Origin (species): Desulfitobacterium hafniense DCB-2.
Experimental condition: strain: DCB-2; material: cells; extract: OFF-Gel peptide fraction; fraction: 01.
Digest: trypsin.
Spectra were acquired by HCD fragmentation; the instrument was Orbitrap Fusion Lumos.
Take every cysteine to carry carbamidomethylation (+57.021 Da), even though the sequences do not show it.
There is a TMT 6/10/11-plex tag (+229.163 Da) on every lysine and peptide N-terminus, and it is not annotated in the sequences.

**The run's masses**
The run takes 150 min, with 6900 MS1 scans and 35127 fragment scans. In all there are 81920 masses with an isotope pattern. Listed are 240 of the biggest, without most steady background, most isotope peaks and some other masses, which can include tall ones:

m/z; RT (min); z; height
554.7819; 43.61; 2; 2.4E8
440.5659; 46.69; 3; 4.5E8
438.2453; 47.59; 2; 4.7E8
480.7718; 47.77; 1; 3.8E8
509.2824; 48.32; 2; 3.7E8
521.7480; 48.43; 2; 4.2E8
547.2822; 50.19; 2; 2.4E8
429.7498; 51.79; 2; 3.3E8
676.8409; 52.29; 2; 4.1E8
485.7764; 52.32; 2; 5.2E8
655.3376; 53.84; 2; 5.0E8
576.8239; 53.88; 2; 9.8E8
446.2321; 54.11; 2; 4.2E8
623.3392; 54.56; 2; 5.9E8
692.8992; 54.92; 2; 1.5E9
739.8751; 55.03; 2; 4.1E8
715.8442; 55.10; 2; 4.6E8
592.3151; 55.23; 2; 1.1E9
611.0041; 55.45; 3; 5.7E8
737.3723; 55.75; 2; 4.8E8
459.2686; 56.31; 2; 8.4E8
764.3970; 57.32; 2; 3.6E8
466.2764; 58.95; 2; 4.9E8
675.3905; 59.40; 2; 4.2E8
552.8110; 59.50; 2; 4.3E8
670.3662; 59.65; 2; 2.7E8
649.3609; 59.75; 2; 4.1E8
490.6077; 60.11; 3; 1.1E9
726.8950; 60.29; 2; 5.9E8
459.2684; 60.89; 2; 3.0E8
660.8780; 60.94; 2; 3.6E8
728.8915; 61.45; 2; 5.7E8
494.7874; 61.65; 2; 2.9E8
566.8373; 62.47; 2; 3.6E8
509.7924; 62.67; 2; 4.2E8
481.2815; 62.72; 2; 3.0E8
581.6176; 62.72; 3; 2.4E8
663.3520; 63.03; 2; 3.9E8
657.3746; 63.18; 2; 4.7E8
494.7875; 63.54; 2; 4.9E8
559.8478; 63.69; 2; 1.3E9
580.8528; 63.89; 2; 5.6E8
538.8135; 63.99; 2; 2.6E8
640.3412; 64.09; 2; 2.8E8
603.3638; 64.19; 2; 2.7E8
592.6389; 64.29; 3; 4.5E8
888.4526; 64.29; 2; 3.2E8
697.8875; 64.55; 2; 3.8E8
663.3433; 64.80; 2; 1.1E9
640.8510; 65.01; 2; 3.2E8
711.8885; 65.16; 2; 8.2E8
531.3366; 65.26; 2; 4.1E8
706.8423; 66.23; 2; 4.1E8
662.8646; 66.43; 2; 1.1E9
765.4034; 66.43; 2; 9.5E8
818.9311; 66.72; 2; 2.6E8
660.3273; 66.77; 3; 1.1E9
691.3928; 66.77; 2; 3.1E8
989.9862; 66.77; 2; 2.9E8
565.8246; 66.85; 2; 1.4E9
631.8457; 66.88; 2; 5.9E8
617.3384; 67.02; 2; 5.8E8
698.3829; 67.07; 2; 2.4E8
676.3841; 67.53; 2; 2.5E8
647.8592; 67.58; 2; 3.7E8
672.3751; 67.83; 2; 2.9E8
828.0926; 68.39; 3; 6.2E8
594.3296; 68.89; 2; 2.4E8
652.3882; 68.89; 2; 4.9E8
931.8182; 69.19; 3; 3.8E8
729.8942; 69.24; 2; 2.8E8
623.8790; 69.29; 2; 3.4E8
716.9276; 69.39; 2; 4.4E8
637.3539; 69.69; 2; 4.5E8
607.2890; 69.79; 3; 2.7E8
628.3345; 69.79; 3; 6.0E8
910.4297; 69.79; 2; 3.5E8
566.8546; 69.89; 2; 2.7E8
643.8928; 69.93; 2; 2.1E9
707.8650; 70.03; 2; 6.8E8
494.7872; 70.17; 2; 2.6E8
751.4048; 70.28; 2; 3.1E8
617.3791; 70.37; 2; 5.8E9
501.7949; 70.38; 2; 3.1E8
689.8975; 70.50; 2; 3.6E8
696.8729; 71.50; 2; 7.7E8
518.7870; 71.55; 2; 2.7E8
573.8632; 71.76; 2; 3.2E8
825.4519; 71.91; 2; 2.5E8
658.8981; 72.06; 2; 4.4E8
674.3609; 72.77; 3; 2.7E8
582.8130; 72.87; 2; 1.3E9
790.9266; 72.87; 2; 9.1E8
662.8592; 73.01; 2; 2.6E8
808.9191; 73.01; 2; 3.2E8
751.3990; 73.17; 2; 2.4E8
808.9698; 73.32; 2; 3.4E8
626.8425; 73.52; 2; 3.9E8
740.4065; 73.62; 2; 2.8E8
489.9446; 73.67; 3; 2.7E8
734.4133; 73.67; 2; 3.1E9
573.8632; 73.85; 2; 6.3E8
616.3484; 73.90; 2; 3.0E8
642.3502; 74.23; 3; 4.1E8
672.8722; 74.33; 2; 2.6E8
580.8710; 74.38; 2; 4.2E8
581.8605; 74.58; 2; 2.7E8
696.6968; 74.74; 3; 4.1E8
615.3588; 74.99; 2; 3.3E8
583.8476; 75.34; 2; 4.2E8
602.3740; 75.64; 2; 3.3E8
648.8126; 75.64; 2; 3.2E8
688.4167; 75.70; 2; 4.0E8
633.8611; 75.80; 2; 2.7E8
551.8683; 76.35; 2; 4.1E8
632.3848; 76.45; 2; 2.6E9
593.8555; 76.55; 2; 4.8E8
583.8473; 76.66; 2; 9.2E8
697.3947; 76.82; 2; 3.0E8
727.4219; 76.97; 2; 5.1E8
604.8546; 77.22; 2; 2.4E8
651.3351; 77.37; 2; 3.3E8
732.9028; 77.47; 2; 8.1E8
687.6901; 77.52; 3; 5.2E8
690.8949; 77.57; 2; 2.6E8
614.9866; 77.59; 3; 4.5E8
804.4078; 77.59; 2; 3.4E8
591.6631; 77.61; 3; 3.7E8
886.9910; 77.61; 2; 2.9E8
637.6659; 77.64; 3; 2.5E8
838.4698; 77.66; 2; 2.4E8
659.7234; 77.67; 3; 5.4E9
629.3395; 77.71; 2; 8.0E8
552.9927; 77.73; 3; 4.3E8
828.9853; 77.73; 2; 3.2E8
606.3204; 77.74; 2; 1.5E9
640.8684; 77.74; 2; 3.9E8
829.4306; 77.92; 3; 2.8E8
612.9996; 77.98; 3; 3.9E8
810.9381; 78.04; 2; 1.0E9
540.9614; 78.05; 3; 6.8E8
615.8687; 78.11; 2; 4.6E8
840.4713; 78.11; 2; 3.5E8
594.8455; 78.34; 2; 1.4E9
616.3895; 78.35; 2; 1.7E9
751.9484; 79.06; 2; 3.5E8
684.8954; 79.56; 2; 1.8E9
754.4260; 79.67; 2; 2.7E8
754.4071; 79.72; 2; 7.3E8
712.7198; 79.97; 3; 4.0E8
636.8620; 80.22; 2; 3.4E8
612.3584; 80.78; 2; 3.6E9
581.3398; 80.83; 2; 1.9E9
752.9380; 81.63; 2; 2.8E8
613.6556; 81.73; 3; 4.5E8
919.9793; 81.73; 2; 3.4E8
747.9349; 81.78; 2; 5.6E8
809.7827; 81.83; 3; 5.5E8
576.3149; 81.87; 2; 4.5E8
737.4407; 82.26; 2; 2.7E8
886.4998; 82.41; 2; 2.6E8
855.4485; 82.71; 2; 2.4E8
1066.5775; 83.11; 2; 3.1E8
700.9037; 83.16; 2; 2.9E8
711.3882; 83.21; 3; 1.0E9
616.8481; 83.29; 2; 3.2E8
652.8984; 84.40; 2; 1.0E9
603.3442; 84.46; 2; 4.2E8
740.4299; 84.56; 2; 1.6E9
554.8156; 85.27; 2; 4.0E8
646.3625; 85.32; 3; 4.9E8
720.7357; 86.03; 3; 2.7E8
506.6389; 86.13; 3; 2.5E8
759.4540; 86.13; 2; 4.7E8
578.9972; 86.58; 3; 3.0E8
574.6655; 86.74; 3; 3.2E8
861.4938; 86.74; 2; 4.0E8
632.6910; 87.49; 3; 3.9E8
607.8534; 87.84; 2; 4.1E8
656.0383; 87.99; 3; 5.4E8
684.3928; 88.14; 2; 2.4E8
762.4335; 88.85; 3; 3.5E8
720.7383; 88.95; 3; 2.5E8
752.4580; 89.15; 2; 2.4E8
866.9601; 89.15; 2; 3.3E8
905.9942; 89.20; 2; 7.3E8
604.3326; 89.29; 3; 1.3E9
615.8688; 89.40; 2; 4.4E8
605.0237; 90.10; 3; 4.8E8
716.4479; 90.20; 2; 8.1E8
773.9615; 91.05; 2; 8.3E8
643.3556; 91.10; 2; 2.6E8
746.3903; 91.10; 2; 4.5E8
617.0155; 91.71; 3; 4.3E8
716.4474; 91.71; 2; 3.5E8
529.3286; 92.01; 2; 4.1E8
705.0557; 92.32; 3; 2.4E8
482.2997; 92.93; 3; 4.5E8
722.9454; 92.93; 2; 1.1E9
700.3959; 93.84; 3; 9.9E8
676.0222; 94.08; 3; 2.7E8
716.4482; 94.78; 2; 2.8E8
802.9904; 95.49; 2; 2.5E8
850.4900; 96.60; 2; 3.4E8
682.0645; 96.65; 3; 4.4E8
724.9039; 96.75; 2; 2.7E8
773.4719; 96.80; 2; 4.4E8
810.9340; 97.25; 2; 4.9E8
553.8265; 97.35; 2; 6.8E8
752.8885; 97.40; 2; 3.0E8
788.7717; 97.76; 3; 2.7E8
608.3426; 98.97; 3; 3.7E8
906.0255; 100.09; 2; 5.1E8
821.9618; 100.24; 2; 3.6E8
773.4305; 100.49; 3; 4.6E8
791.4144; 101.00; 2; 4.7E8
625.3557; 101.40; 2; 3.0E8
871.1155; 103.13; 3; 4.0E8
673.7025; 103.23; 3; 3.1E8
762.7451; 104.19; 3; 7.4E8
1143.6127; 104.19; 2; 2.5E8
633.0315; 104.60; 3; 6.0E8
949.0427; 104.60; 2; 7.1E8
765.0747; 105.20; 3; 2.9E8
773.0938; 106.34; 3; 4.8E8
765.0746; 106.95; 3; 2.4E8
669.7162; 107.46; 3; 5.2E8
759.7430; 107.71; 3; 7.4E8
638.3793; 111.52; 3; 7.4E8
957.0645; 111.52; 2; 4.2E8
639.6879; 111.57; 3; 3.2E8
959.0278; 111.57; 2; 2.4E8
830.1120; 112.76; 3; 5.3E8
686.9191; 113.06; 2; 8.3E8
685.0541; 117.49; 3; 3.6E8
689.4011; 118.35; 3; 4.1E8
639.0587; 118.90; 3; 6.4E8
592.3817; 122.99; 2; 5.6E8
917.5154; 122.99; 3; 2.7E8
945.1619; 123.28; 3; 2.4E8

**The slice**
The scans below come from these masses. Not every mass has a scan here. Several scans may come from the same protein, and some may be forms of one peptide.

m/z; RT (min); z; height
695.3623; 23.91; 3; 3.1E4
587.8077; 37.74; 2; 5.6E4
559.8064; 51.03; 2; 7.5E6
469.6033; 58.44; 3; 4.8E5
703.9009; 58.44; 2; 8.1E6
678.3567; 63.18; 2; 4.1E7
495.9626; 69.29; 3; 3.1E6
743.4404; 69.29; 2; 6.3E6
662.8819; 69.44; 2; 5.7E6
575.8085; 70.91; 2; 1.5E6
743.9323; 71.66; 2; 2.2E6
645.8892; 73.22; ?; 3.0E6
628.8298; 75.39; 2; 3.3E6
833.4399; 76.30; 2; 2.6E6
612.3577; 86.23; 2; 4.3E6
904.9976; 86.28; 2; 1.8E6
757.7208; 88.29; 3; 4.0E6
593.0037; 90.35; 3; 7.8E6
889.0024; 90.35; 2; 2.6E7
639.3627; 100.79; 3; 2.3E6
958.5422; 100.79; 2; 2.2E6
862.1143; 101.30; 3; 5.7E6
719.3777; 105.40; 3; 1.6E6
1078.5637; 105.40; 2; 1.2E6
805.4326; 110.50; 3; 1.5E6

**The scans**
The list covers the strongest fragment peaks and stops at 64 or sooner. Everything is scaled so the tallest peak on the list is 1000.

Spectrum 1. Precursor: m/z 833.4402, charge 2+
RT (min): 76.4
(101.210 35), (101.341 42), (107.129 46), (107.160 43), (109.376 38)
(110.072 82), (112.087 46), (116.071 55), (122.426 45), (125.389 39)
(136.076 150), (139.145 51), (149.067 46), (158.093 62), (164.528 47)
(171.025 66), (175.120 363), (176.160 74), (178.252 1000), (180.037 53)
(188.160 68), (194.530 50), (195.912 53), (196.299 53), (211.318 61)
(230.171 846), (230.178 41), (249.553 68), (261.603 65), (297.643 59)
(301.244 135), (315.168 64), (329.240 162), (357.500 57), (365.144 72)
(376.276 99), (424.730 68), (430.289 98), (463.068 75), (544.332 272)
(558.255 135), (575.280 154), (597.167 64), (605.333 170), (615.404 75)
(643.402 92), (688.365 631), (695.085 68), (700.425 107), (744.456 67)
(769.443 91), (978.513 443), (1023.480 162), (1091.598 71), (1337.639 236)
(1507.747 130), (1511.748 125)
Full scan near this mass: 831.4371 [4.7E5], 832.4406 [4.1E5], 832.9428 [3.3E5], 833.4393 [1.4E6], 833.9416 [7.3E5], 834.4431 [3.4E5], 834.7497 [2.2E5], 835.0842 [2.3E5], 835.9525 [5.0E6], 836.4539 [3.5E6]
Ions assigned:
* 175.12 = y(1)
* 575.28 = y(5)
* 688.37 = y(6)
* 1023.48 = y(9)
* 1337.64 = y(12)
* 329.24 = b(1)
* 430.29 = b(2)
* 544.33 = b(3)
* 643.40 = b(4)
* 700.43 = b(5)
* 978.51 = b(7)
* 1091.60 = b(8)
* 158.09 = y(1)-NH3
* 558.26 = y(5)-NH3
* 301.24 = a(1)
* 615.40 = a(4)
* 315.17 = TNV internal
* 112.09 = imm(R-NH3)
* 136.08 = imm(Y)
* 230.17 = tag ion
Ranked matches: {"VTNVGYDLPSSER": 0.99}
Source protein: Hydrolase, TatD family (Dhaf_0068, B8FY32)

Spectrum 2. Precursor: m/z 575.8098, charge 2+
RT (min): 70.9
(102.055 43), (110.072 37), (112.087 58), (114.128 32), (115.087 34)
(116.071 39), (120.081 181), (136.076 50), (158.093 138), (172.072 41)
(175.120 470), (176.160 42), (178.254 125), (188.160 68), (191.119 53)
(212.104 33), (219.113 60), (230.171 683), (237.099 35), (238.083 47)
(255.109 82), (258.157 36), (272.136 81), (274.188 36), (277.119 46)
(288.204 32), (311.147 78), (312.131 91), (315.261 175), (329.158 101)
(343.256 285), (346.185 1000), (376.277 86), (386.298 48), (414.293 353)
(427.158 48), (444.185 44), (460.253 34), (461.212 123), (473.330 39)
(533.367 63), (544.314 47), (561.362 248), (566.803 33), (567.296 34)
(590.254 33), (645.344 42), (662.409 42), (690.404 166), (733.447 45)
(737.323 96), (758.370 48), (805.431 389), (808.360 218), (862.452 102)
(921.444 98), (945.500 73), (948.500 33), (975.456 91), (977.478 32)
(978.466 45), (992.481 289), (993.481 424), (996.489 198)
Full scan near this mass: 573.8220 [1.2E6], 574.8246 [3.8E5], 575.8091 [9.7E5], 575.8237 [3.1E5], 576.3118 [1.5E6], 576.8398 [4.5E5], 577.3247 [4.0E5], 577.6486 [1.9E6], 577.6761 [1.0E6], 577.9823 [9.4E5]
Ions assigned:
* 175.12 = y(1)
* 346.19 = y(3)
* 461.21 = y(4)
* 590.25 = y(5)
* 737.32 = y(6)
* 808.36 = y(7)
* 343.26 = b(1)
* 414.29 = b(2)
* 561.36 = b(3)
* 690.40 = b(4)
* 805.43 = b(5)
* 862.45 = b(6)
* 158.09 = y(1)-NH3
* 272.14 = y(2)-NH3
* 329.16 = y(3)-NH3
* 444.19 = y(4)-NH3
* 315.26 = a(1)
* 386.30 = a(2)
* 533.37 = a(3)
* 662.41 = a(4)
* 566.80 = prec-H2O²⁺
* 567.30 = prec-NH3²⁺
* 172.07 = GN internal
* 191.12 = AF-CO internal
* 219.11 = AF internal
* 277.12 = FE internal
* 102.06 = imm(E)
* 112.09 = imm(R-NH3)
* 120.08 = imm(F)
* 230.17 = tag ion
Ranked matches: {"LAFEN[Deamidated]GNR": 0.99}
Source protein: Hydrolase, TatD family (Dhaf_0068, B8FY32)

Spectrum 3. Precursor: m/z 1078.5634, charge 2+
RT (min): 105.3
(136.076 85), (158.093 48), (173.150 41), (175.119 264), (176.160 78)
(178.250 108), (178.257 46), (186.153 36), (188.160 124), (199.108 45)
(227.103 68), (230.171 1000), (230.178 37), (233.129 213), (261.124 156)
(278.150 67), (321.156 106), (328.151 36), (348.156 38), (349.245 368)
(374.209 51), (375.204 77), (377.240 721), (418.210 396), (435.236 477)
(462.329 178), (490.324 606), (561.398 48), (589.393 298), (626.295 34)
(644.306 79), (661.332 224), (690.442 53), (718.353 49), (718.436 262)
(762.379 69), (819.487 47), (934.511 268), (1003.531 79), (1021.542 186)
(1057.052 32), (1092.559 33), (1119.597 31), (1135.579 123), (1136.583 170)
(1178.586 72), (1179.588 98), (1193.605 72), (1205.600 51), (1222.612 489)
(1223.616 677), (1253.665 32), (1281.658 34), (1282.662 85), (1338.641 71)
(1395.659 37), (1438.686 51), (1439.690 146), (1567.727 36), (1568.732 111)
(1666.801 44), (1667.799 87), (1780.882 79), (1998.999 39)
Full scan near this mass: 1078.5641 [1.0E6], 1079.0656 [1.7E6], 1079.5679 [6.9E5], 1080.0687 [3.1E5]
Ions assigned:
* 175.12 = y(1)
* 435.24 = y(3)
* 661.33 = y(5)
* 762.38 = y(6)
* 1135.58 = y(9)
* 1222.61 = y(10)
* 1438.69 = y(12)
* 1567.73 = y(13)
* 1666.80 = y(14)
* 377.24 = b(1)
* 490.32 = b(2)
* 589.39 = b(3)
* 718.44 = b(4)
* 819.49 = b(5)
* 934.51 = b(6)
* 1021.54 = b(7)
* 1281.66 = b(9)
* 158.09 = y(1)-NH3
* 321.16 = y(2)-NH3
* 418.21 = y(3)-NH3
* 644.31 = y(5)-NH3
* 1003.53 = b(7)-H2O
* 349.25 = a(1)
* 462.33 = a(2)
* 561.40 = a(3)
* 690.44 = a(4)
* 1253.67 = a(9)
* 199.11 = TP internal
* 227.10 = PE internal
* 233.13 = PY-CO internal
* 261.12 = PY internal
* 328.15 = TPE internal
* 348.16 = SPY internal
* 374.21 = PYL internal
* 136.08 = imm(Y)
* 230.17 = tag ion
* 1136.58 = y(9)+i
* 1223.62 = y(10)+i
* 1667.80 = y(14)+i
Ranked matches: {"FLVETDSPYLTPEPYR": 0.99}
Source protein: Hydrolase, TatD family (Dhaf_0068, B8FY32)

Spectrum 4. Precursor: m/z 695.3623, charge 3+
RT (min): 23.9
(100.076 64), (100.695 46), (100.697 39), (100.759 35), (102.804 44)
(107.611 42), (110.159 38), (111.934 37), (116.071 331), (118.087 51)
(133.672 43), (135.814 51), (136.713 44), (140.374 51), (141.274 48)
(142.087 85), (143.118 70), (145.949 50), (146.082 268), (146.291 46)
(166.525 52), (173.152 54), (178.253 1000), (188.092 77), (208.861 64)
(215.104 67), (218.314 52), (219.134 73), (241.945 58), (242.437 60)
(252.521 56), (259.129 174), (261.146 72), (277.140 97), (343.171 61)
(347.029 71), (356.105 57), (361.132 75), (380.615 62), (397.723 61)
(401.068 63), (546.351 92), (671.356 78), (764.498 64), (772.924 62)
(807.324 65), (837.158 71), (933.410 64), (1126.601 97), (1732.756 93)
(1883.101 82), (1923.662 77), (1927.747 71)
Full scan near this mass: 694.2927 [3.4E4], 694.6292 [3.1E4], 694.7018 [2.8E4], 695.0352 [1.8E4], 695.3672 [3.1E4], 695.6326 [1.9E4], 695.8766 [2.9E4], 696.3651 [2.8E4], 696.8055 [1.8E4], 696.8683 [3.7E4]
Ions assigned: none made
Ranked matches: no confident match

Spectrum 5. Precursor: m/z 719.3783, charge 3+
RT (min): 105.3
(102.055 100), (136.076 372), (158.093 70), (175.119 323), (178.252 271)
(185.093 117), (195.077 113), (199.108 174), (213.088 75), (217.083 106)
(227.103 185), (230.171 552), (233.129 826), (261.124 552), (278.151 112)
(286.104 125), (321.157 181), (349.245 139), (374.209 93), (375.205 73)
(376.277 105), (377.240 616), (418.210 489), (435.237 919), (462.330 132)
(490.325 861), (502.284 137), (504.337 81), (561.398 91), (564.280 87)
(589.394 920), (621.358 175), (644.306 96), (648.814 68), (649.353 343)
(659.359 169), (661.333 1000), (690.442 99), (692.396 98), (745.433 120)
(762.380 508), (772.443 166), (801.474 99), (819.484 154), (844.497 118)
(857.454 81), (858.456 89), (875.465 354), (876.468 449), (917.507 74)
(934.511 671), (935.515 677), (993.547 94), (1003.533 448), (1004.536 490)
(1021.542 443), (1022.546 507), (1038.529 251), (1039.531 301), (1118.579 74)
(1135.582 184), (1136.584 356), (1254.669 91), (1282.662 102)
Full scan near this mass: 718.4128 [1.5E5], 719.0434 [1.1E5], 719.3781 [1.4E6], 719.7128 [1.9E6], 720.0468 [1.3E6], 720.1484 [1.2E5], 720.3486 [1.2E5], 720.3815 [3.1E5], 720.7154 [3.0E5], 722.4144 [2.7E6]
The same neutral mass as scan 3, in a different charge state and at about the same time. Shared peaks include scan 3's b(5), b(6), b(7), y(1), y(3), y(5), y(6) and y(9).
Ions assigned:
* 175.12 = y(1)
* 435.24 = y(3)
* 564.28 = y(4)
* 661.33 = y(5)
* 762.38 = y(6)
* 875.47 = y(7)
* 1038.53 = y(8)
* 1135.58 = y(9)
* 377.24 = b(1)
* 490.33 = b(2)
* 589.39 = b(3)
* 819.48 = b(5)
* 934.51 = b(6)
* 1021.54 = b(7)
* 158.09 = y(1)-NH3
* 321.16 = y(2)-NH3
* 418.21 = y(3)-NH3
* 644.31 = y(5)-NH3
* 857.45 = y(7)-H2O
* 801.47 = b(5)-H2O
* 1003.53 = b(7)-H2O
* 349.25 = a(1)
* 462.33 = a(2)
* 561.40 = a(3)
* 993.55 = a(7)
* 185.09 = SP internal
* 199.11 = TP internal
* 217.08 = TD internal
* 227.10 = PE internal
* 233.13 = PY-CO internal
* 261.12 = PY internal
* 374.21 = PYL internal
* 102.06 = imm(E)
* 136.08 = imm(Y)
* 230.17 = tag ion
* 935.52 = b(6)+i
* 1004.54 = b(7)-H2O+i
* 1022.55 = b(7)+i
* 1039.53 = y(8)+i
Ranked matches: {"FLVETDSPYLTPEPYR": 0.99}
Source protein: Hydrolase, TatD family (Dhaf_0068, B8FY32)

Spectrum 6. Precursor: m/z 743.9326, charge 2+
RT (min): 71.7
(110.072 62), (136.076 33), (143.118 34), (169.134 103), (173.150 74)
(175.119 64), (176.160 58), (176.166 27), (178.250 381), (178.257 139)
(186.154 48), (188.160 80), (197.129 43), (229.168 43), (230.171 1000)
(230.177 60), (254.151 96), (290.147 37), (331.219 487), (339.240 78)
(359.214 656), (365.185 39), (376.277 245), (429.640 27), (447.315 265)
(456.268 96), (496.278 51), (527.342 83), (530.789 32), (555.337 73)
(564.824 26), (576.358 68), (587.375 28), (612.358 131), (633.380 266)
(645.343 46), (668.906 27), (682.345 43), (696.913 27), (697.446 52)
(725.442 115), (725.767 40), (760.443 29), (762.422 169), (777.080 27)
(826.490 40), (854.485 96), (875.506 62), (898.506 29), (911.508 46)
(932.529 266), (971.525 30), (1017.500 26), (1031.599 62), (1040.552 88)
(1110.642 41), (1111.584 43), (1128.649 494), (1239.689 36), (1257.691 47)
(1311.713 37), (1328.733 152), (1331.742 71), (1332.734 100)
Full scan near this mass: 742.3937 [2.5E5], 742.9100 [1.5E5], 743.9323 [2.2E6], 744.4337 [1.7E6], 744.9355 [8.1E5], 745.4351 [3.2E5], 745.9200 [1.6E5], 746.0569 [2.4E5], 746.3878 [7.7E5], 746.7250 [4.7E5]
Ions assigned:
* 376.28 = y(1)
* 447.32 = y(2)
* 576.36 = y(3)
* 633.38 = y(4)
* 762.42 = y(5)
* 875.51 = y(6)
* 932.53 = y(7)
* 1031.60 = y(8)
* 1128.65 = y(9)
* 564.82 = y(9)²⁺
* 359.21 = b(1)
* 456.27 = b(2)
* 555.34 = b(3)
* 612.36 = b(4)
* 725.44 = b(5)
* 854.49 = b(6)
* 911.51 = b(7)
* 1040.55 = b(8)
* 1111.58 = b(9)
* 1110.64 = y(9)-H2O
* 331.22 = a(1)
* 527.34 = a(3)
* 697.45 = a(5)
* 826.49 = a(6)
* 169.13 = PV-CO internal
* 197.13 = PV internal
* 254.15 = PVG internal
* 496.28 = PVGLE internal
* 230.17 = tag ion
Ranked matches: {"EPVGLEGQ[Deamidated]AK": 0.99}
Source protein: Uncharacterized protein (Dhaf_4042, B8FT36)

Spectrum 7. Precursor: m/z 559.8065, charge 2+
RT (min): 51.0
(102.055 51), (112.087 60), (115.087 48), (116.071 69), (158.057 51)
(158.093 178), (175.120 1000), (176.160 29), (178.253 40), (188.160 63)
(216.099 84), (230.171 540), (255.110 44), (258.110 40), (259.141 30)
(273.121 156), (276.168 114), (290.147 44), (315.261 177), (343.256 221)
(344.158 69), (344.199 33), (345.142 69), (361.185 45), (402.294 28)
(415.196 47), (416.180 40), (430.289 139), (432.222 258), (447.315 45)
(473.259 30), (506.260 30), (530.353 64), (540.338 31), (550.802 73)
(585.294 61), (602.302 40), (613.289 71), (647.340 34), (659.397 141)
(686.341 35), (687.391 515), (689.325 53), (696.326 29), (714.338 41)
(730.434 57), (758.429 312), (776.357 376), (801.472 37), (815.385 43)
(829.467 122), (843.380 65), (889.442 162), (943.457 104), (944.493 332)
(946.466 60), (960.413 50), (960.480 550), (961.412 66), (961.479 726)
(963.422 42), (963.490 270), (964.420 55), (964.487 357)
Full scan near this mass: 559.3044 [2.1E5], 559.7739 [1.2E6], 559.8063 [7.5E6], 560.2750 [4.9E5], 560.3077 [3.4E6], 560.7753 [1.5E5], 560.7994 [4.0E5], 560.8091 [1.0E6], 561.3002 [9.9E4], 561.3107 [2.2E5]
Ions assigned:
* 175.12 = y(1)
* 290.15 = y(2)
* 361.19 = y(3)
* 432.22 = y(4)
* 689.33 = y(6)
* 776.36 = y(7)
* 343.26 = b(1)
* 430.29 = b(2)
* 687.39 = b(4)
* 758.43 = b(5)
* 829.47 = b(6)
* 944.49 = b(7)
* 158.09 = y(1)-NH3
* 273.12 = y(2)-NH3
* 344.16 = y(3)-NH3
* 415.20 = y(4)-NH3
* 540.34 = b(3)-H2O
* 315.26 = a(1)
* 402.29 = a(2)
* 530.35 = a(3)
* 659.40 = a(4)
* 730.43 = a(5)
* 801.47 = a(6)
* 550.80 = prec-H2O²⁺
* 216.10 = SQ internal
* 258.11 = QE internal
* 345.14 = SQE internal
* 416.18 = SQEA internal
* 102.06 = imm(E)
* 112.09 = imm(R-NH3)
* 230.17 = tag ion
Ranked matches: {"LSQEAADR": 0.99}
Source protein: UDP-N-acetylenolpyruvoylglucosamine reductase (murB, B8FT55)

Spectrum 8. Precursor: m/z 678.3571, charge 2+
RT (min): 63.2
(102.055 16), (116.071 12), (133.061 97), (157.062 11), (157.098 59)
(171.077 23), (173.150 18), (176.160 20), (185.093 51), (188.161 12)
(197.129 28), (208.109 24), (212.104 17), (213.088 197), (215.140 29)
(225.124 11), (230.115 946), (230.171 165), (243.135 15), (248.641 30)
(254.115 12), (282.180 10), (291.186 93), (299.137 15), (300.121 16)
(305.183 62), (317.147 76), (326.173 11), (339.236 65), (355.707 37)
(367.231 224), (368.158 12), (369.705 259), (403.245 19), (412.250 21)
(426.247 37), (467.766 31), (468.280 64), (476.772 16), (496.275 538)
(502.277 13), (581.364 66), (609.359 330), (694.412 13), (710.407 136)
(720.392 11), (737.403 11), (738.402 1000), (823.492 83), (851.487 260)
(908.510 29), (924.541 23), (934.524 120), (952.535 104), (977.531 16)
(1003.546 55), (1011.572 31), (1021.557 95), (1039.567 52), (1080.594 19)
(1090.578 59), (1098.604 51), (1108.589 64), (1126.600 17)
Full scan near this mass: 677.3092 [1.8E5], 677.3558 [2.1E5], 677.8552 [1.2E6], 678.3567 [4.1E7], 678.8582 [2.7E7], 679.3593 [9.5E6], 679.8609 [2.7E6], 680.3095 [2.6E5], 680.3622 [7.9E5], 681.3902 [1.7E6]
Ions assigned:
* 133.06 = y(1)
* 230.12 = y(2)
* 317.15 = y(3)
* 367.23 = b(1)
* 496.28 = b(2)
* 609.36 = b(3)
* 738.40 = b(4)
* 851.49 = b(5)
* 426.25 = b(5)²⁺
* 952.54 = b(6)
* 476.77 = b(6)²⁺
* 1039.57 = b(7)
* 1126.60 = b(8)
* 212.10 = y(2)-H2O
* 213.09 = y(2)-NH3
* 299.14 = y(3)-H2O
* 300.12 = y(3)-NH3
* 720.39 = b(4)-H2O
* 934.52 = b(6)-H2O
* 467.77 = b(6)-H2O²⁺
* 1021.56 = b(7)-H2O
* 1108.59 = b(8)-H2O
* 339.24 = a(1)
* 468.28 = a(2)
* 581.36 = a(3)
* 710.41 = a(4)
* 823.49 = a(5)
* 924.54 = a(6)
* 1011.57 = a(7)
* 1098.60 = a(8)
* 157.10 = SP-CO internal
* 185.09 = SP internal
* 197.13 = IT-H2O internal
* 215.14 = IT internal
* 225.12 = EI-H2O internal
* 243.14 = EI internal
* 102.06 = imm(E)
* 230.17 = tag ion
Ranked matches: {"HEIEITSSPN": 0.99}
Source protein: Uncharacterized protein (Dhaf_4042, B8FT36)

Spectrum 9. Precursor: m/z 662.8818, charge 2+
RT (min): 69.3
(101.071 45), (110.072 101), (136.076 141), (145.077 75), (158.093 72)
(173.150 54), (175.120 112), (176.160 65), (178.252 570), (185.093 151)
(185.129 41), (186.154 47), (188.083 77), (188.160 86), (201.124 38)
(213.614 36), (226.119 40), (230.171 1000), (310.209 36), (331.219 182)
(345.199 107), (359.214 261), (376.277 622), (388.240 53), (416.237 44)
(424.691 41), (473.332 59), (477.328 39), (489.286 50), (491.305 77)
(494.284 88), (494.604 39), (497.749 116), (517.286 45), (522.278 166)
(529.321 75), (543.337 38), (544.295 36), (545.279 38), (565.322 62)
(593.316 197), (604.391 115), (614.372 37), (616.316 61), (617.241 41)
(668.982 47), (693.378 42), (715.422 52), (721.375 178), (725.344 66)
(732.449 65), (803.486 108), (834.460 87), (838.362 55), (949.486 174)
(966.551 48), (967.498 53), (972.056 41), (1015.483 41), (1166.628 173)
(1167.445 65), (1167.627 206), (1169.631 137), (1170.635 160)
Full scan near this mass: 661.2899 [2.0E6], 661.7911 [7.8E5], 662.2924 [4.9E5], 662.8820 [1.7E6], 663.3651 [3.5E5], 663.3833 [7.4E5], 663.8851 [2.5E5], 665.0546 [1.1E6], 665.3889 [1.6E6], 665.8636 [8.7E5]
Ions assigned:
* 376.28 = y(1)
* 491.31 = y(2)
* 604.39 = y(3)
* 732.45 = y(4)
* 803.49 = y(5)
* 966.55 = y(6)
* 359.21 = b(1)
* 522.28 = b(2)
* 593.32 = b(3)
* 721.38 = b(4)
* 834.46 = b(5)
* 949.49 = b(6)
* 715.42 = y(4)-NH3
* 331.22 = a(1)
* 494.28 = a(2)
* 565.32 = a(3)
* 693.38 = a(4)
* 101.07 = imm(Q)
* 136.08 = imm(Y)
* 230.17 = tag ion
Ranked matches: {"EYAQLDK": 0.99}
Source protein: Transcriptional regulator MraZ (mraZ, B8FT65)

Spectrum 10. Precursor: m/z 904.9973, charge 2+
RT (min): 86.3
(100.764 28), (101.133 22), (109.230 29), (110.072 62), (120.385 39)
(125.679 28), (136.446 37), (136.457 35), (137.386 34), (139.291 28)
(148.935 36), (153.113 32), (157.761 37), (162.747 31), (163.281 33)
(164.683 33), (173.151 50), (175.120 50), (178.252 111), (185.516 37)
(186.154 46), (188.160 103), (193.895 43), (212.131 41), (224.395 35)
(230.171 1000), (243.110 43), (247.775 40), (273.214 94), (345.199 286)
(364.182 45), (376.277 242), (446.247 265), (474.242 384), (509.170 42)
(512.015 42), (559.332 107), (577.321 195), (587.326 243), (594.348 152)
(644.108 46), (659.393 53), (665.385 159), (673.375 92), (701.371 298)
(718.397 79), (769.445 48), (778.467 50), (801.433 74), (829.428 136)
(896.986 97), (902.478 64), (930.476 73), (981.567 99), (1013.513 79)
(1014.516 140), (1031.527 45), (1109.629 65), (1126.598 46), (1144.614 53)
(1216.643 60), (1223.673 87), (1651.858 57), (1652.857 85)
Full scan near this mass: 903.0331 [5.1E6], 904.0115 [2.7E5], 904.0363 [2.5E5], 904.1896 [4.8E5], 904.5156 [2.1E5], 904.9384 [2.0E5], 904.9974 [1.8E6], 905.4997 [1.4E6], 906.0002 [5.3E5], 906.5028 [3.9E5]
Ions assigned:
* 376.28 = y(1)
* 594.35 = y(2)
* 665.39 = y(3)
* 778.47 = y(4)
* 345.20 = b(1)
* 474.24 = b(2)
* 587.33 = b(3)
* 701.37 = b(4)
* 829.43 = b(5)
* 930.48 = b(6)
* 1031.53 = b(7)
* 1144.61 = b(8)
* 577.32 = y(2)-NH3
* 1013.51 = b(7)-H2O
* 1126.60 = b(8)-H2O
* 446.25 = a(2)
* 559.33 = a(3)
* 673.38 = a(4)
* 801.43 = a(5)
* 902.48 = a(6)
* 243.11 = NQ internal
* 230.17 = tag ion
Ranked matches: {"DELNQTTLAW[Dioxidation]K": 0.90}
Source protein: Uncharacterized protein (Dhaf_4042, B8FT36)

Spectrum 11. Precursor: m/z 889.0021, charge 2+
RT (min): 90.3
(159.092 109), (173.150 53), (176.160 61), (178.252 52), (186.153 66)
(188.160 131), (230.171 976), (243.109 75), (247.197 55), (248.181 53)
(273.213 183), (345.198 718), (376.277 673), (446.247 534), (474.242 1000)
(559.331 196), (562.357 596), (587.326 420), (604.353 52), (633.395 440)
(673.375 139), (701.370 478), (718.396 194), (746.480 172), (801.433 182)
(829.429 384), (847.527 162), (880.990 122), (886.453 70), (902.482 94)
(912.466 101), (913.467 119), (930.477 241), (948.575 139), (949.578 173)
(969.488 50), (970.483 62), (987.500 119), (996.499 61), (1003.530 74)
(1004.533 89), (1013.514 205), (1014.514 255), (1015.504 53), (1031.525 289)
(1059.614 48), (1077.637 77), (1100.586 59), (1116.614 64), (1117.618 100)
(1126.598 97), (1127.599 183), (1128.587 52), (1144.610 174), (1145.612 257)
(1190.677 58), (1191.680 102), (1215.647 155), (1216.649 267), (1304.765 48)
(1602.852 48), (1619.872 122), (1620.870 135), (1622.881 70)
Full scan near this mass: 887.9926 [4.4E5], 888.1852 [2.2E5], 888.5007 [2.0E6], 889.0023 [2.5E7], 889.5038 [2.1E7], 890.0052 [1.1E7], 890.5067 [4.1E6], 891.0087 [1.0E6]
Relative to scan 10, this peptide measures about 31.99 Da lighter. The peaks in common include scan 10's b(2), b(3), b(4), b(5), b(6), b(7), b(8) and y(1). Shifted by that mass: scan 10's y(2) to 562.36, y(3) to 633.40, y(4) to 746.48.
Ions assigned:
* 376.28 = y(1)
* 562.36 = y(2)
* 633.40 = y(3)
* 746.48 = y(4)
* 847.53 = y(5)
* 948.58 = y(6)
* 1190.68 = y(8)
* 345.20 = b(1)
* 474.24 = b(2)
* 587.33 = b(3)
* 701.37 = b(4)
* 829.43 = b(5)
* 930.48 = b(6)
* 1031.53 = b(7)
* 1144.61 = b(8)
* 1215.65 = b(9)
* 1059.61 = y(7)-NH3
* 912.47 = b(6)-H2O
* 1013.51 = b(7)-H2O
* 1126.60 = b(8)-H2O
* 446.25 = a(2)
* 559.33 = a(3)
* 673.38 = a(4)
* 801.43 = a(5)
* 902.48 = a(6)
* 1003.53 = a(7)
* 1116.61 = a(8)
* 243.11 = NQ internal
* 159.09 = imm(W)
* 230.17 = tag ion
* 1004.53 = a(7)+i
* 1014.51 = b(7)-H2O+i
Ranked matches: {"DELNQTTLAWK": 0.99}
Source protein: Uncharacterized protein (Dhaf_4042, B8FT36)

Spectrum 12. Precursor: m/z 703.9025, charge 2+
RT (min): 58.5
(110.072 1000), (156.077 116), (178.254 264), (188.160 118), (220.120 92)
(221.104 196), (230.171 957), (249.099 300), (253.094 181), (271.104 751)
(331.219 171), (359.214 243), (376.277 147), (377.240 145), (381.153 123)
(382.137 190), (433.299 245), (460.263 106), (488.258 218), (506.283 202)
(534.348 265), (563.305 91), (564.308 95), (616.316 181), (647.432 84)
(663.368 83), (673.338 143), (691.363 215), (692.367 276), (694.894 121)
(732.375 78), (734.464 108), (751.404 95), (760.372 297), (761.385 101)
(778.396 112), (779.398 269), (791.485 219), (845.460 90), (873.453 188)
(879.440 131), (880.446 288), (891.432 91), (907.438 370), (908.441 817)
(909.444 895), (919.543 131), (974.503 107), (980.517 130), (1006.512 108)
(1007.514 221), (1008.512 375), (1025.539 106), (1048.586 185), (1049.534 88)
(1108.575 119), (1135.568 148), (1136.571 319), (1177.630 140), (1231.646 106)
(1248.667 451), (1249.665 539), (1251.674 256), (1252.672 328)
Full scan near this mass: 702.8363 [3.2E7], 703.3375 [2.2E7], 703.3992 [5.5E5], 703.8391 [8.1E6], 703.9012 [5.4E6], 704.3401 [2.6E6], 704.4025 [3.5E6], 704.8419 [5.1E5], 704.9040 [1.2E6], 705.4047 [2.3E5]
Ions assigned:
* 376.28 = y(1)
* 433.30 = y(2)
* 534.35 = y(3)
* 647.43 = y(4)
* 734.46 = y(5)
* 791.49 = y(6)
* 919.54 = y(7)
* 1048.59 = y(8)
* 359.21 = b(1)
* 488.26 = b(2)
* 616.32 = b(3)
* 673.34 = b(4)
* 760.37 = b(5)
* 873.45 = b(6)
* 974.50 = b(7)
* 331.22 = a(1)
* 460.26 = a(2)
* 732.38 = a(5)
* 845.46 = a(6)
* 694.89 = prec-H2O²⁺
* 230.17 = tag ion
Ranked matches: {"EEQGSITGK": 0.99}
Source protein: Uncharacterized protein (Dhaf_4042, B8FT36)
Likely also present: FEGQSEVQHD [z=2] - y(2) 271.10, b(2) 506.28, b(3) 563.31, b(4) 691.36, b(5) 778.40, b(6) 907.44, b(7) 1006.51

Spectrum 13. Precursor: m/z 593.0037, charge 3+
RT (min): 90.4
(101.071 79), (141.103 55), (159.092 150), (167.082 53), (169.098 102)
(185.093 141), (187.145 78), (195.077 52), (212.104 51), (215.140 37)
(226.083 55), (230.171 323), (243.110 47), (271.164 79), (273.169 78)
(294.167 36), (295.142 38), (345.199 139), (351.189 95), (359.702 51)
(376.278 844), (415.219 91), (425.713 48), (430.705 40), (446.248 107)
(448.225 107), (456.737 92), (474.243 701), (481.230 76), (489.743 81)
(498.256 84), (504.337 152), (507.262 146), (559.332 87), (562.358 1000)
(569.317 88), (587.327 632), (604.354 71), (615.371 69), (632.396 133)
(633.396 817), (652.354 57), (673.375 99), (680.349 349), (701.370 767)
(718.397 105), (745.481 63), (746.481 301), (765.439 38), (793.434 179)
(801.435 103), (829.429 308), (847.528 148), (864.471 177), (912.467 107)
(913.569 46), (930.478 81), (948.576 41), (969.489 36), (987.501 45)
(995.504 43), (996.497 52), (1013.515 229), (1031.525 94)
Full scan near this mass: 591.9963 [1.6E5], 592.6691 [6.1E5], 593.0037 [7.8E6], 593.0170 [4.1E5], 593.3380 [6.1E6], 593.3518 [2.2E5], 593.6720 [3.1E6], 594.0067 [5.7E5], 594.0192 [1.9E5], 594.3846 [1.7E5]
The same neutral mass as scan 11, in a different charge state and at about the same time. The peaks in common include scan 11's b(6), b(7), y(1), y(2), y(3), y(4), y(5) and y(6).
Ions assigned:
* 376.28 = y(1)
* 562.36 = y(2)
* 633.40 = y(3)
* 746.48 = y(4)
* 847.53 = y(5)
* 948.58 = y(6)
* 345.20 = b(1)
* 474.24 = b(2)
* 587.33 = b(3)
* 701.37 = b(4)
* 829.43 = b(5)
* 930.48 = b(6)
* 1031.53 = b(7)
* 273.17 = y(2)-NH3²⁺
* 569.32 = b(3)-H2O
* 912.47 = b(6)-H2O
* 1013.52 = b(7)-H2O
* 446.25 = a(2)
* 559.33 = a(3)
* 673.38 = a(4)
* 801.44 = a(5)
* 187.15 = TL-CO internal
* 215.14 = TL internal
* 243.11 = NQ internal
* 101.07 = imm(Q)
* 159.09 = imm(W)
* 230.17 = tag ion
Ranked matches: {"DELNQTTLAWK": 0.99}
Source protein: Uncharacterized protein (Dhaf_4042, B8FT36)

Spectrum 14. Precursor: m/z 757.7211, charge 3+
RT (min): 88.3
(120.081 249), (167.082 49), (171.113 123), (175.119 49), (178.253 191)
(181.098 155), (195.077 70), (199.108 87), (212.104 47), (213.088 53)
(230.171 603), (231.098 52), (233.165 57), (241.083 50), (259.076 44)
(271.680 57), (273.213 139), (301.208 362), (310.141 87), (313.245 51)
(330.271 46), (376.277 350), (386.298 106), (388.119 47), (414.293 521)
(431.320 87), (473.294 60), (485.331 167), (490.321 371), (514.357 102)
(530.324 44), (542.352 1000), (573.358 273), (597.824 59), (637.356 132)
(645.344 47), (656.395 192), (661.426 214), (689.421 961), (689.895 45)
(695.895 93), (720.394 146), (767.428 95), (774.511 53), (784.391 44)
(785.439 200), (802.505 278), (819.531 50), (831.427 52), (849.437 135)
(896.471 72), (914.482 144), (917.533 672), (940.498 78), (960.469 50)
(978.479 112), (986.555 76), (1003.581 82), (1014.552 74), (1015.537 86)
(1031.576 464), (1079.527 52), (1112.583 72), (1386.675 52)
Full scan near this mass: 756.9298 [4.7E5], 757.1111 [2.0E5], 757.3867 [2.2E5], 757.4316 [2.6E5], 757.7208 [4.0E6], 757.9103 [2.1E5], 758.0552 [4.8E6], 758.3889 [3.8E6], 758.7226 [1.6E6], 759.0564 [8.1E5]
Ions assigned:
* 376.28 = y(1)
* 490.32 = y(2)
* 637.36 = y(3)
* 784.39 = y(4)
* 301.21 = b(1)
* 414.29 = b(2)
* 542.35 = b(3)
* 689.42 = b(4)
* 802.51 = b(5)
* 917.53 = b(6)
* 1031.58 = b(7)
* 473.29 = y(2)-NH3
* 573.36 = y(3)-CH4SO
* 720.39 = y(4)-CH4SO
* 849.44 = y(5)-CH4SO
* 978.48 = y(6)-CH4SO
* 1079.53 = y(7)-CH4SO
* 1014.55 = b(7)-NH3
* 273.21 = a(1)
* 386.30 = a(2)
* 514.36 = a(3)
* 661.43 = a(4)
* 774.51 = a(5)
* 1003.58 = a(7)
* 171.11 = PT-CO internal
* 181.10 = PT-H2O internal
* 199.11 = PT internal
* 212.10 = NP internal
* 213.09 = TE-H2O internal
* 231.10 = TE internal
* 120.08 = imm(F)
* 230.17 = tag ion
Ranked matches: {"AIQFIDNPTEEM[Oxidation]M[Oxidation]NK": 0.99}
Source protein: DUF4116 domain-containing protein (Dhaf_2043, B8FRU2)

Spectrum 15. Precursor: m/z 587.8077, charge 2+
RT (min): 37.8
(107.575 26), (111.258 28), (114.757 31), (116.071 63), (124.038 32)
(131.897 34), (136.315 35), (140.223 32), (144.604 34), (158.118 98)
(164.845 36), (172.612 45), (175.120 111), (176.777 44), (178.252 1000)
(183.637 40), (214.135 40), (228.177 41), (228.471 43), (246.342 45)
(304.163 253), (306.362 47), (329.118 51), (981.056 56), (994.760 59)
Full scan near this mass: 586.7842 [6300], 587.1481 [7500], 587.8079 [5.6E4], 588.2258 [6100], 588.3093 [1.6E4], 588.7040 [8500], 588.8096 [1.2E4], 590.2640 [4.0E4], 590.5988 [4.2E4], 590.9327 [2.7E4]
Ions assigned: none made
Ranked matches: no confident match

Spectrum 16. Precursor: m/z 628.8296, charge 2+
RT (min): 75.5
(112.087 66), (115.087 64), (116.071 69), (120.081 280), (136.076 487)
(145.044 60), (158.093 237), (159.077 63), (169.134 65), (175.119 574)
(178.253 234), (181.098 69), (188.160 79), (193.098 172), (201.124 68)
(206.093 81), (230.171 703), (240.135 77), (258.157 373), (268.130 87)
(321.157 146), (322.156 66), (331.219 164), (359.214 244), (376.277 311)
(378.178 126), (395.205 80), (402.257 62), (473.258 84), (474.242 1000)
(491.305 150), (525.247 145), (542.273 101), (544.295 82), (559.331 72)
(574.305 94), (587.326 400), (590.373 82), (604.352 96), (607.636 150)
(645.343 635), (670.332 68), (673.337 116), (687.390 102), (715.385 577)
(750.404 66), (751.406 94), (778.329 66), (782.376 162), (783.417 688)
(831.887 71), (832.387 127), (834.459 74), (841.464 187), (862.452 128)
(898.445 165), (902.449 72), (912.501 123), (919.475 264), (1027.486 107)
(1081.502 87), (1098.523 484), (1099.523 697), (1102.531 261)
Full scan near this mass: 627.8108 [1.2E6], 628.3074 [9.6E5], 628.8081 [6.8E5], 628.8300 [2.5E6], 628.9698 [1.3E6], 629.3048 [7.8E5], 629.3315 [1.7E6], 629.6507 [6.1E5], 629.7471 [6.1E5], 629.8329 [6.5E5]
Ions assigned:
* 175.12 = y(1)
* 395.21 = y(3)
* 542.27 = y(4)
* 670.33 = y(5)
* 783.42 = y(6)
* 898.45 = y(7)
* 359.21 = b(1)
* 474.24 = b(2)
* 587.33 = b(3)
* 715.39 = b(4)
* 862.45 = b(5)
* 919.48 = b(6)
* 158.09 = y(1)-NH3
* 321.16 = y(2)-NH3
* 378.18 = y(3)-NH3
* 525.25 = y(4)-NH3
* 902.45 = b(6)-NH3
* 331.22 = a(1)
* 559.33 = a(3)
* 687.39 = a(4)
* 834.46 = a(5)
* 112.09 = imm(R-NH3)
* 120.08 = imm(F)
* 136.08 = imm(Y)
* 230.17 = tag ion
Ranked matches: {"EDIQFGYR": 0.99}
Source protein: UDP-N-acetylenolpyruvoylglucosamine reductase (murB, B8FT55)

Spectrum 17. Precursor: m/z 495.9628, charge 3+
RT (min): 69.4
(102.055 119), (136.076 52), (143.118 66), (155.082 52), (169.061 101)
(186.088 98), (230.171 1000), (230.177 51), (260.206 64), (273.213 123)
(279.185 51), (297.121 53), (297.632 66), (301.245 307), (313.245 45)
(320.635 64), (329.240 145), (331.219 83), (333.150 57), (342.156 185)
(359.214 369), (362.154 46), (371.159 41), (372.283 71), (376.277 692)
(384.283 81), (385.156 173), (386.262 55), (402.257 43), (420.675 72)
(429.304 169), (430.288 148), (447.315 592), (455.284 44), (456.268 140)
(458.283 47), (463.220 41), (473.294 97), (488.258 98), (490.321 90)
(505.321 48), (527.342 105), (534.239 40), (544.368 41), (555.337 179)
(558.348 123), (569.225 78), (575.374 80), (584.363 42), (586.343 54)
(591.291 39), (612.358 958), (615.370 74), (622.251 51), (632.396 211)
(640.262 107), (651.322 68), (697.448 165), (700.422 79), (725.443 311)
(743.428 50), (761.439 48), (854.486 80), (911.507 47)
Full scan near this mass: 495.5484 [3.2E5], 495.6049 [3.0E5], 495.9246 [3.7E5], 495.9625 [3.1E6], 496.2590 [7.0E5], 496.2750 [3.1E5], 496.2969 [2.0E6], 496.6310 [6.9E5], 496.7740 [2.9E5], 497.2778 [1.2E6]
Compared with scan 6, the neutral mass is about 0.98 Da lighter. Shared peaks include scan 6's b(2), b(3), b(4), b(5), b(6), b(7), y(1) and y(2). Shifted by that mass: scan 6's y(3) to 575.37, y(4) to 632.40, y(5) to 761.44.
Ions assigned:
* 376.28 = y(1)
* 447.32 = y(2)
* 575.37 = y(3)
* 632.40 = y(4)
* 761.44 = y(5)
* 359.21 = b(1)
* 456.27 = b(2)
* 555.34 = b(3)
* 612.36 = b(4)
* 725.44 = b(5)
* 854.49 = b(6)
* 911.51 = b(7)
* 429.30 = y(2)-H2O
* 430.29 = y(2)-NH3
* 558.35 = y(3)-NH3
* 615.37 = y(4)-NH3
* 743.43 = y(5)-H2O
* 331.22 = a(1)
* 527.34 = a(3)
* 584.36 = a(4)
* 697.45 = a(5)
* 186.09 = GQ internal
* 102.06 = imm(E)
* 230.17 = tag ion
Ranked matches: {"EPVGLEGQAK": 0.99}
Source protein: Uncharacterized protein (Dhaf_4042, B8FT36)

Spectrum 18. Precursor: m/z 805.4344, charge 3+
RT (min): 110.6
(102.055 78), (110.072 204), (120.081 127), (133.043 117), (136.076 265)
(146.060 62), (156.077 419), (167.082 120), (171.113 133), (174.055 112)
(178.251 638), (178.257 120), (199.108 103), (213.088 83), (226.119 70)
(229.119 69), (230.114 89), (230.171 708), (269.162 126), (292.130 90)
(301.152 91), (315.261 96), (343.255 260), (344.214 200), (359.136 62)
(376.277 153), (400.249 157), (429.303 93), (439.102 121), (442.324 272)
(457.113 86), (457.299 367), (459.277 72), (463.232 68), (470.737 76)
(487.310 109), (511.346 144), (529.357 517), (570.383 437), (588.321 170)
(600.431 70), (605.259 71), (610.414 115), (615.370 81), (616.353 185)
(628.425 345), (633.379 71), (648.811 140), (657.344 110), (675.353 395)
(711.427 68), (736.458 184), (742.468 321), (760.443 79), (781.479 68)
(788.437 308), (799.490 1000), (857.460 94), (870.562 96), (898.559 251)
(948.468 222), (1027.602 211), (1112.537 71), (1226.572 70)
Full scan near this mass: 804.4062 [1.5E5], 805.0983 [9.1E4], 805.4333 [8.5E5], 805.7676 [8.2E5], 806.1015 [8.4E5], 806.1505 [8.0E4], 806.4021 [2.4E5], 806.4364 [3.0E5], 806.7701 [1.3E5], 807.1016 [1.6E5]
Ions assigned: none made
Ranked matches: no confident match

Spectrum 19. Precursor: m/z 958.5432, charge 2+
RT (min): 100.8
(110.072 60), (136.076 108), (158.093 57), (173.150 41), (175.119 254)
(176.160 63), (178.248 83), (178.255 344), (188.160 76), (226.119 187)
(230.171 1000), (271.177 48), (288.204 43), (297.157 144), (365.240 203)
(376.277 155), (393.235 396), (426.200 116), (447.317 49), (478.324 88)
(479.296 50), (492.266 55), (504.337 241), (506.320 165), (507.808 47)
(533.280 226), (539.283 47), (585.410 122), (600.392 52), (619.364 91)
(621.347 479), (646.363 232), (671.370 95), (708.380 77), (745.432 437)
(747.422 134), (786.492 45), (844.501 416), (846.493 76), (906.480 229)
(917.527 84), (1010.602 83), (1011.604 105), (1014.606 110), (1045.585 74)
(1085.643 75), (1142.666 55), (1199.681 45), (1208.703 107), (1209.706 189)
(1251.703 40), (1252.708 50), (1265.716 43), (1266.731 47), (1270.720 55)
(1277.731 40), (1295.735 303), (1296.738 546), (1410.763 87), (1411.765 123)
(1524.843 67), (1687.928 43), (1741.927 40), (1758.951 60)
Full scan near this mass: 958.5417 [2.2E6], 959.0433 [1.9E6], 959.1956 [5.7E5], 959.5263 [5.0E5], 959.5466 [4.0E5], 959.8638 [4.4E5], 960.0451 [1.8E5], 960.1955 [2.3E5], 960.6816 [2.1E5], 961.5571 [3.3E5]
Ions assigned:
* 175.12 = y(1)
* 288.20 = y(2)
* 585.41 = y(5)
* 1010.60 = y(9)
* 1208.70 = y(11)
* 1295.74 = y(12)
* 1410.76 = y(13)
* 393.24 = b(1)
* 506.32 = b(2)
* 621.35 = b(3)
* 708.38 = b(4)
* 906.48 = b(6)
* 158.09 = y(1)-NH3
* 271.18 = y(2)-NH3
* 1277.73 = y(12)-H2O
* 365.24 = a(1)
* 478.32 = a(2)
* 297.16 = PQA internal
* 426.20 = PQAE internal
* 539.28 = PQAEL internal
* 136.08 = imm(Y)
* 230.17 = tag ion
* 1411.77 = y(13)+i
Ranked matches: {"YIDSPTPQAELLAIR": 0.99}
Source protein: DUF4116 domain-containing protein (Dhaf_2043, B8FRU2)
Likely also present: STDIVVIGAGGAGM[Oxidation]TAAIQAVQDGAK [z=3] - y(1) 376.28, y(2) 447.32, y(3) 504.34, b(3) 533.28, y(4) 619.36, b(4) 646.36, b(5) 745.43, y(5) 747.42, b(6) 844.50, y(6) 846.49, y(7) 917.53, b(8) 1014.61, y(8) 1045.59, b(9) 1085.64, b(10) 1142.67, b(11) 1199.68, b(12) 1270.72

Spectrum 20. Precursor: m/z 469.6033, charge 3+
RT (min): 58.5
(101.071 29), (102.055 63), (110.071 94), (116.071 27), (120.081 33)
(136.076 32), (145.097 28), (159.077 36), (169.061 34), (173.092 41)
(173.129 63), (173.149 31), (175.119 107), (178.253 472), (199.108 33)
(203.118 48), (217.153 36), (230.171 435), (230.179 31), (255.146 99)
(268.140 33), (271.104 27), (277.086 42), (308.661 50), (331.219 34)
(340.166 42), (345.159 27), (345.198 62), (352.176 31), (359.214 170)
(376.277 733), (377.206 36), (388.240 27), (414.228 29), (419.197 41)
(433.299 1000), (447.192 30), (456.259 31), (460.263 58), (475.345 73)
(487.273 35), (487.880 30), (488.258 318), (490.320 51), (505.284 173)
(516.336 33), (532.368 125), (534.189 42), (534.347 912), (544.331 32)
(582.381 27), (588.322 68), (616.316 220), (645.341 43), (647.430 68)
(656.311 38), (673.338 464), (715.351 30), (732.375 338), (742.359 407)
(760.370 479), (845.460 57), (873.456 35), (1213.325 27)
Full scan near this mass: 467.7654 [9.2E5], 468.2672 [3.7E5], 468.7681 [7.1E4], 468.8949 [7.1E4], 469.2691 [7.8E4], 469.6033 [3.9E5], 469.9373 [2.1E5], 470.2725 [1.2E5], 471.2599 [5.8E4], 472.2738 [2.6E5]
The same neutral mass as scan 12, at another charge and at about the same time. Recurring here: scan 12's b(3), b(4), b(5), b(6), y(1), y(2), y(3) and y(4).
Ions assigned:
* 376.28 = y(1)
* 433.30 = y(2)
* 217.15 = y(2)²⁺
* 534.35 = y(3)
* 647.43 = y(4)
* 359.21 = b(1)
* 488.26 = b(2)
* 616.32 = b(3)
* 673.34 = b(4)
* 760.37 = b(5)
* 873.46 = b(6)
* 516.34 = y(3)-H2O
* 656.31 = b(4)-NH3
* 742.36 = b(5)-H2O
* 331.22 = a(1)
* 460.26 = a(2)
* 588.32 = a(3)
* 645.34 = a(4)
* 732.38 = a(5)
* 845.46 = a(6)
* 159.08 = TG internal
* 101.07 = imm(Q)
* 102.06 = imm(E)
* 230.17 = tag ion
Ranked matches: {"EEQGSITGK": 0.99}
Source protein: Uncharacterized protein (Dhaf_4042, B8FT36)

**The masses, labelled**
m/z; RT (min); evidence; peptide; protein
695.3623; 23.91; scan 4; unlabelled; -
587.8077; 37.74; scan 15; unlabelled; -
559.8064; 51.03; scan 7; LSQEAADR; murB
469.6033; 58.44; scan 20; EEQGSITGK; Uncharacterized protein (B8FT36)
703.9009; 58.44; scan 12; EEQGSITGK; Uncharacterized protein (B8FT36)
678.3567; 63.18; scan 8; HEIEITSSPN; Uncharacterized protein (B8FT36)
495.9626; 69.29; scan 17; EPVGLEGQAK; Uncharacterized protein (B8FT36)
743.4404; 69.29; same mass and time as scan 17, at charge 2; EPVGLEGQAK; Uncharacterized protein (B8FT36)
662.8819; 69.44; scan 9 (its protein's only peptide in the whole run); EYAQLDK; mraZ (rests on one peptide)
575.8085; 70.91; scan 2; LAFEN[Deamidated]GNR; Hydrolase, TatD family (B8FY32)
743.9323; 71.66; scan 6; EPVGLEGQ[Deamidated]AK; Uncharacterized protein (B8FT36)
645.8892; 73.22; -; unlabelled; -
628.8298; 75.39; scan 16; EDIQFGYR; murB
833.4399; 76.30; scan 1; VTNVGYDLPSSER; Hydrolase, TatD family (B8FY32)
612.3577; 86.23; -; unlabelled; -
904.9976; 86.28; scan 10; DELNQTTLAW[Dioxidation]K; Uncharacterized protein (B8FT36)
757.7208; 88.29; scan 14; AIQFIDNPTEEM[Oxidation]M[Oxidation]NK; DUF4116 domain-containing protein (B8FRU2)
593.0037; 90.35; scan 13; DELNQTTLAWK; Uncharacterized protein (B8FT36)
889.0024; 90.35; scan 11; DELNQTTLAWK; Uncharacterized protein (B8FT36)
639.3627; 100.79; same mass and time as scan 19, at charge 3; YIDSPTPQAELLAIR; DUF4116 domain-containing protein (B8FRU2)
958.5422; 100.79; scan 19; YIDSPTPQAELLAIR; DUF4116 domain-containing protein (B8FRU2)
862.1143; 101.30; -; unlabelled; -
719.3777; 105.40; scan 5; FLVETDSPYLTPEPYR; Hydrolase, TatD family (B8FY32)
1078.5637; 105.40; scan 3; FLVETDSPYLTPEPYR; Hydrolase, TatD family (B8FY32)
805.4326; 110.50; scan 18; unlabelled; -

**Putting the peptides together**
- Scans 1, 2, 3 and 5: 3 peptides of Hydrolase, TatD family (Dhaf_0068, B8FY32). These scans cover residues 33-45, 197-212 and 242-249 of its 253 residues.
- Scans 6, 8, 10, 11, 12, 13, 17 and 20: 4 peptides of Uncharacterized protein (Dhaf_4042, B8FT36). These scans cover residues 23-31, 35-44, 112-122 and 135-144 of its 155 residues.
- Scans 7 and 16: 2 peptides of UDP-N-acetylenolpyruvoylglucosamine reductase (murB, B8FT55). These scans cover residues 101-108 and 160-167 of its 293 residues.
- Scans 14 and 19: 2 peptides of DUF4116 domain-containing protein (Dhaf_2043, B8FRU2). These scans cover residues 60-74 and 151-165 of its 266 residues.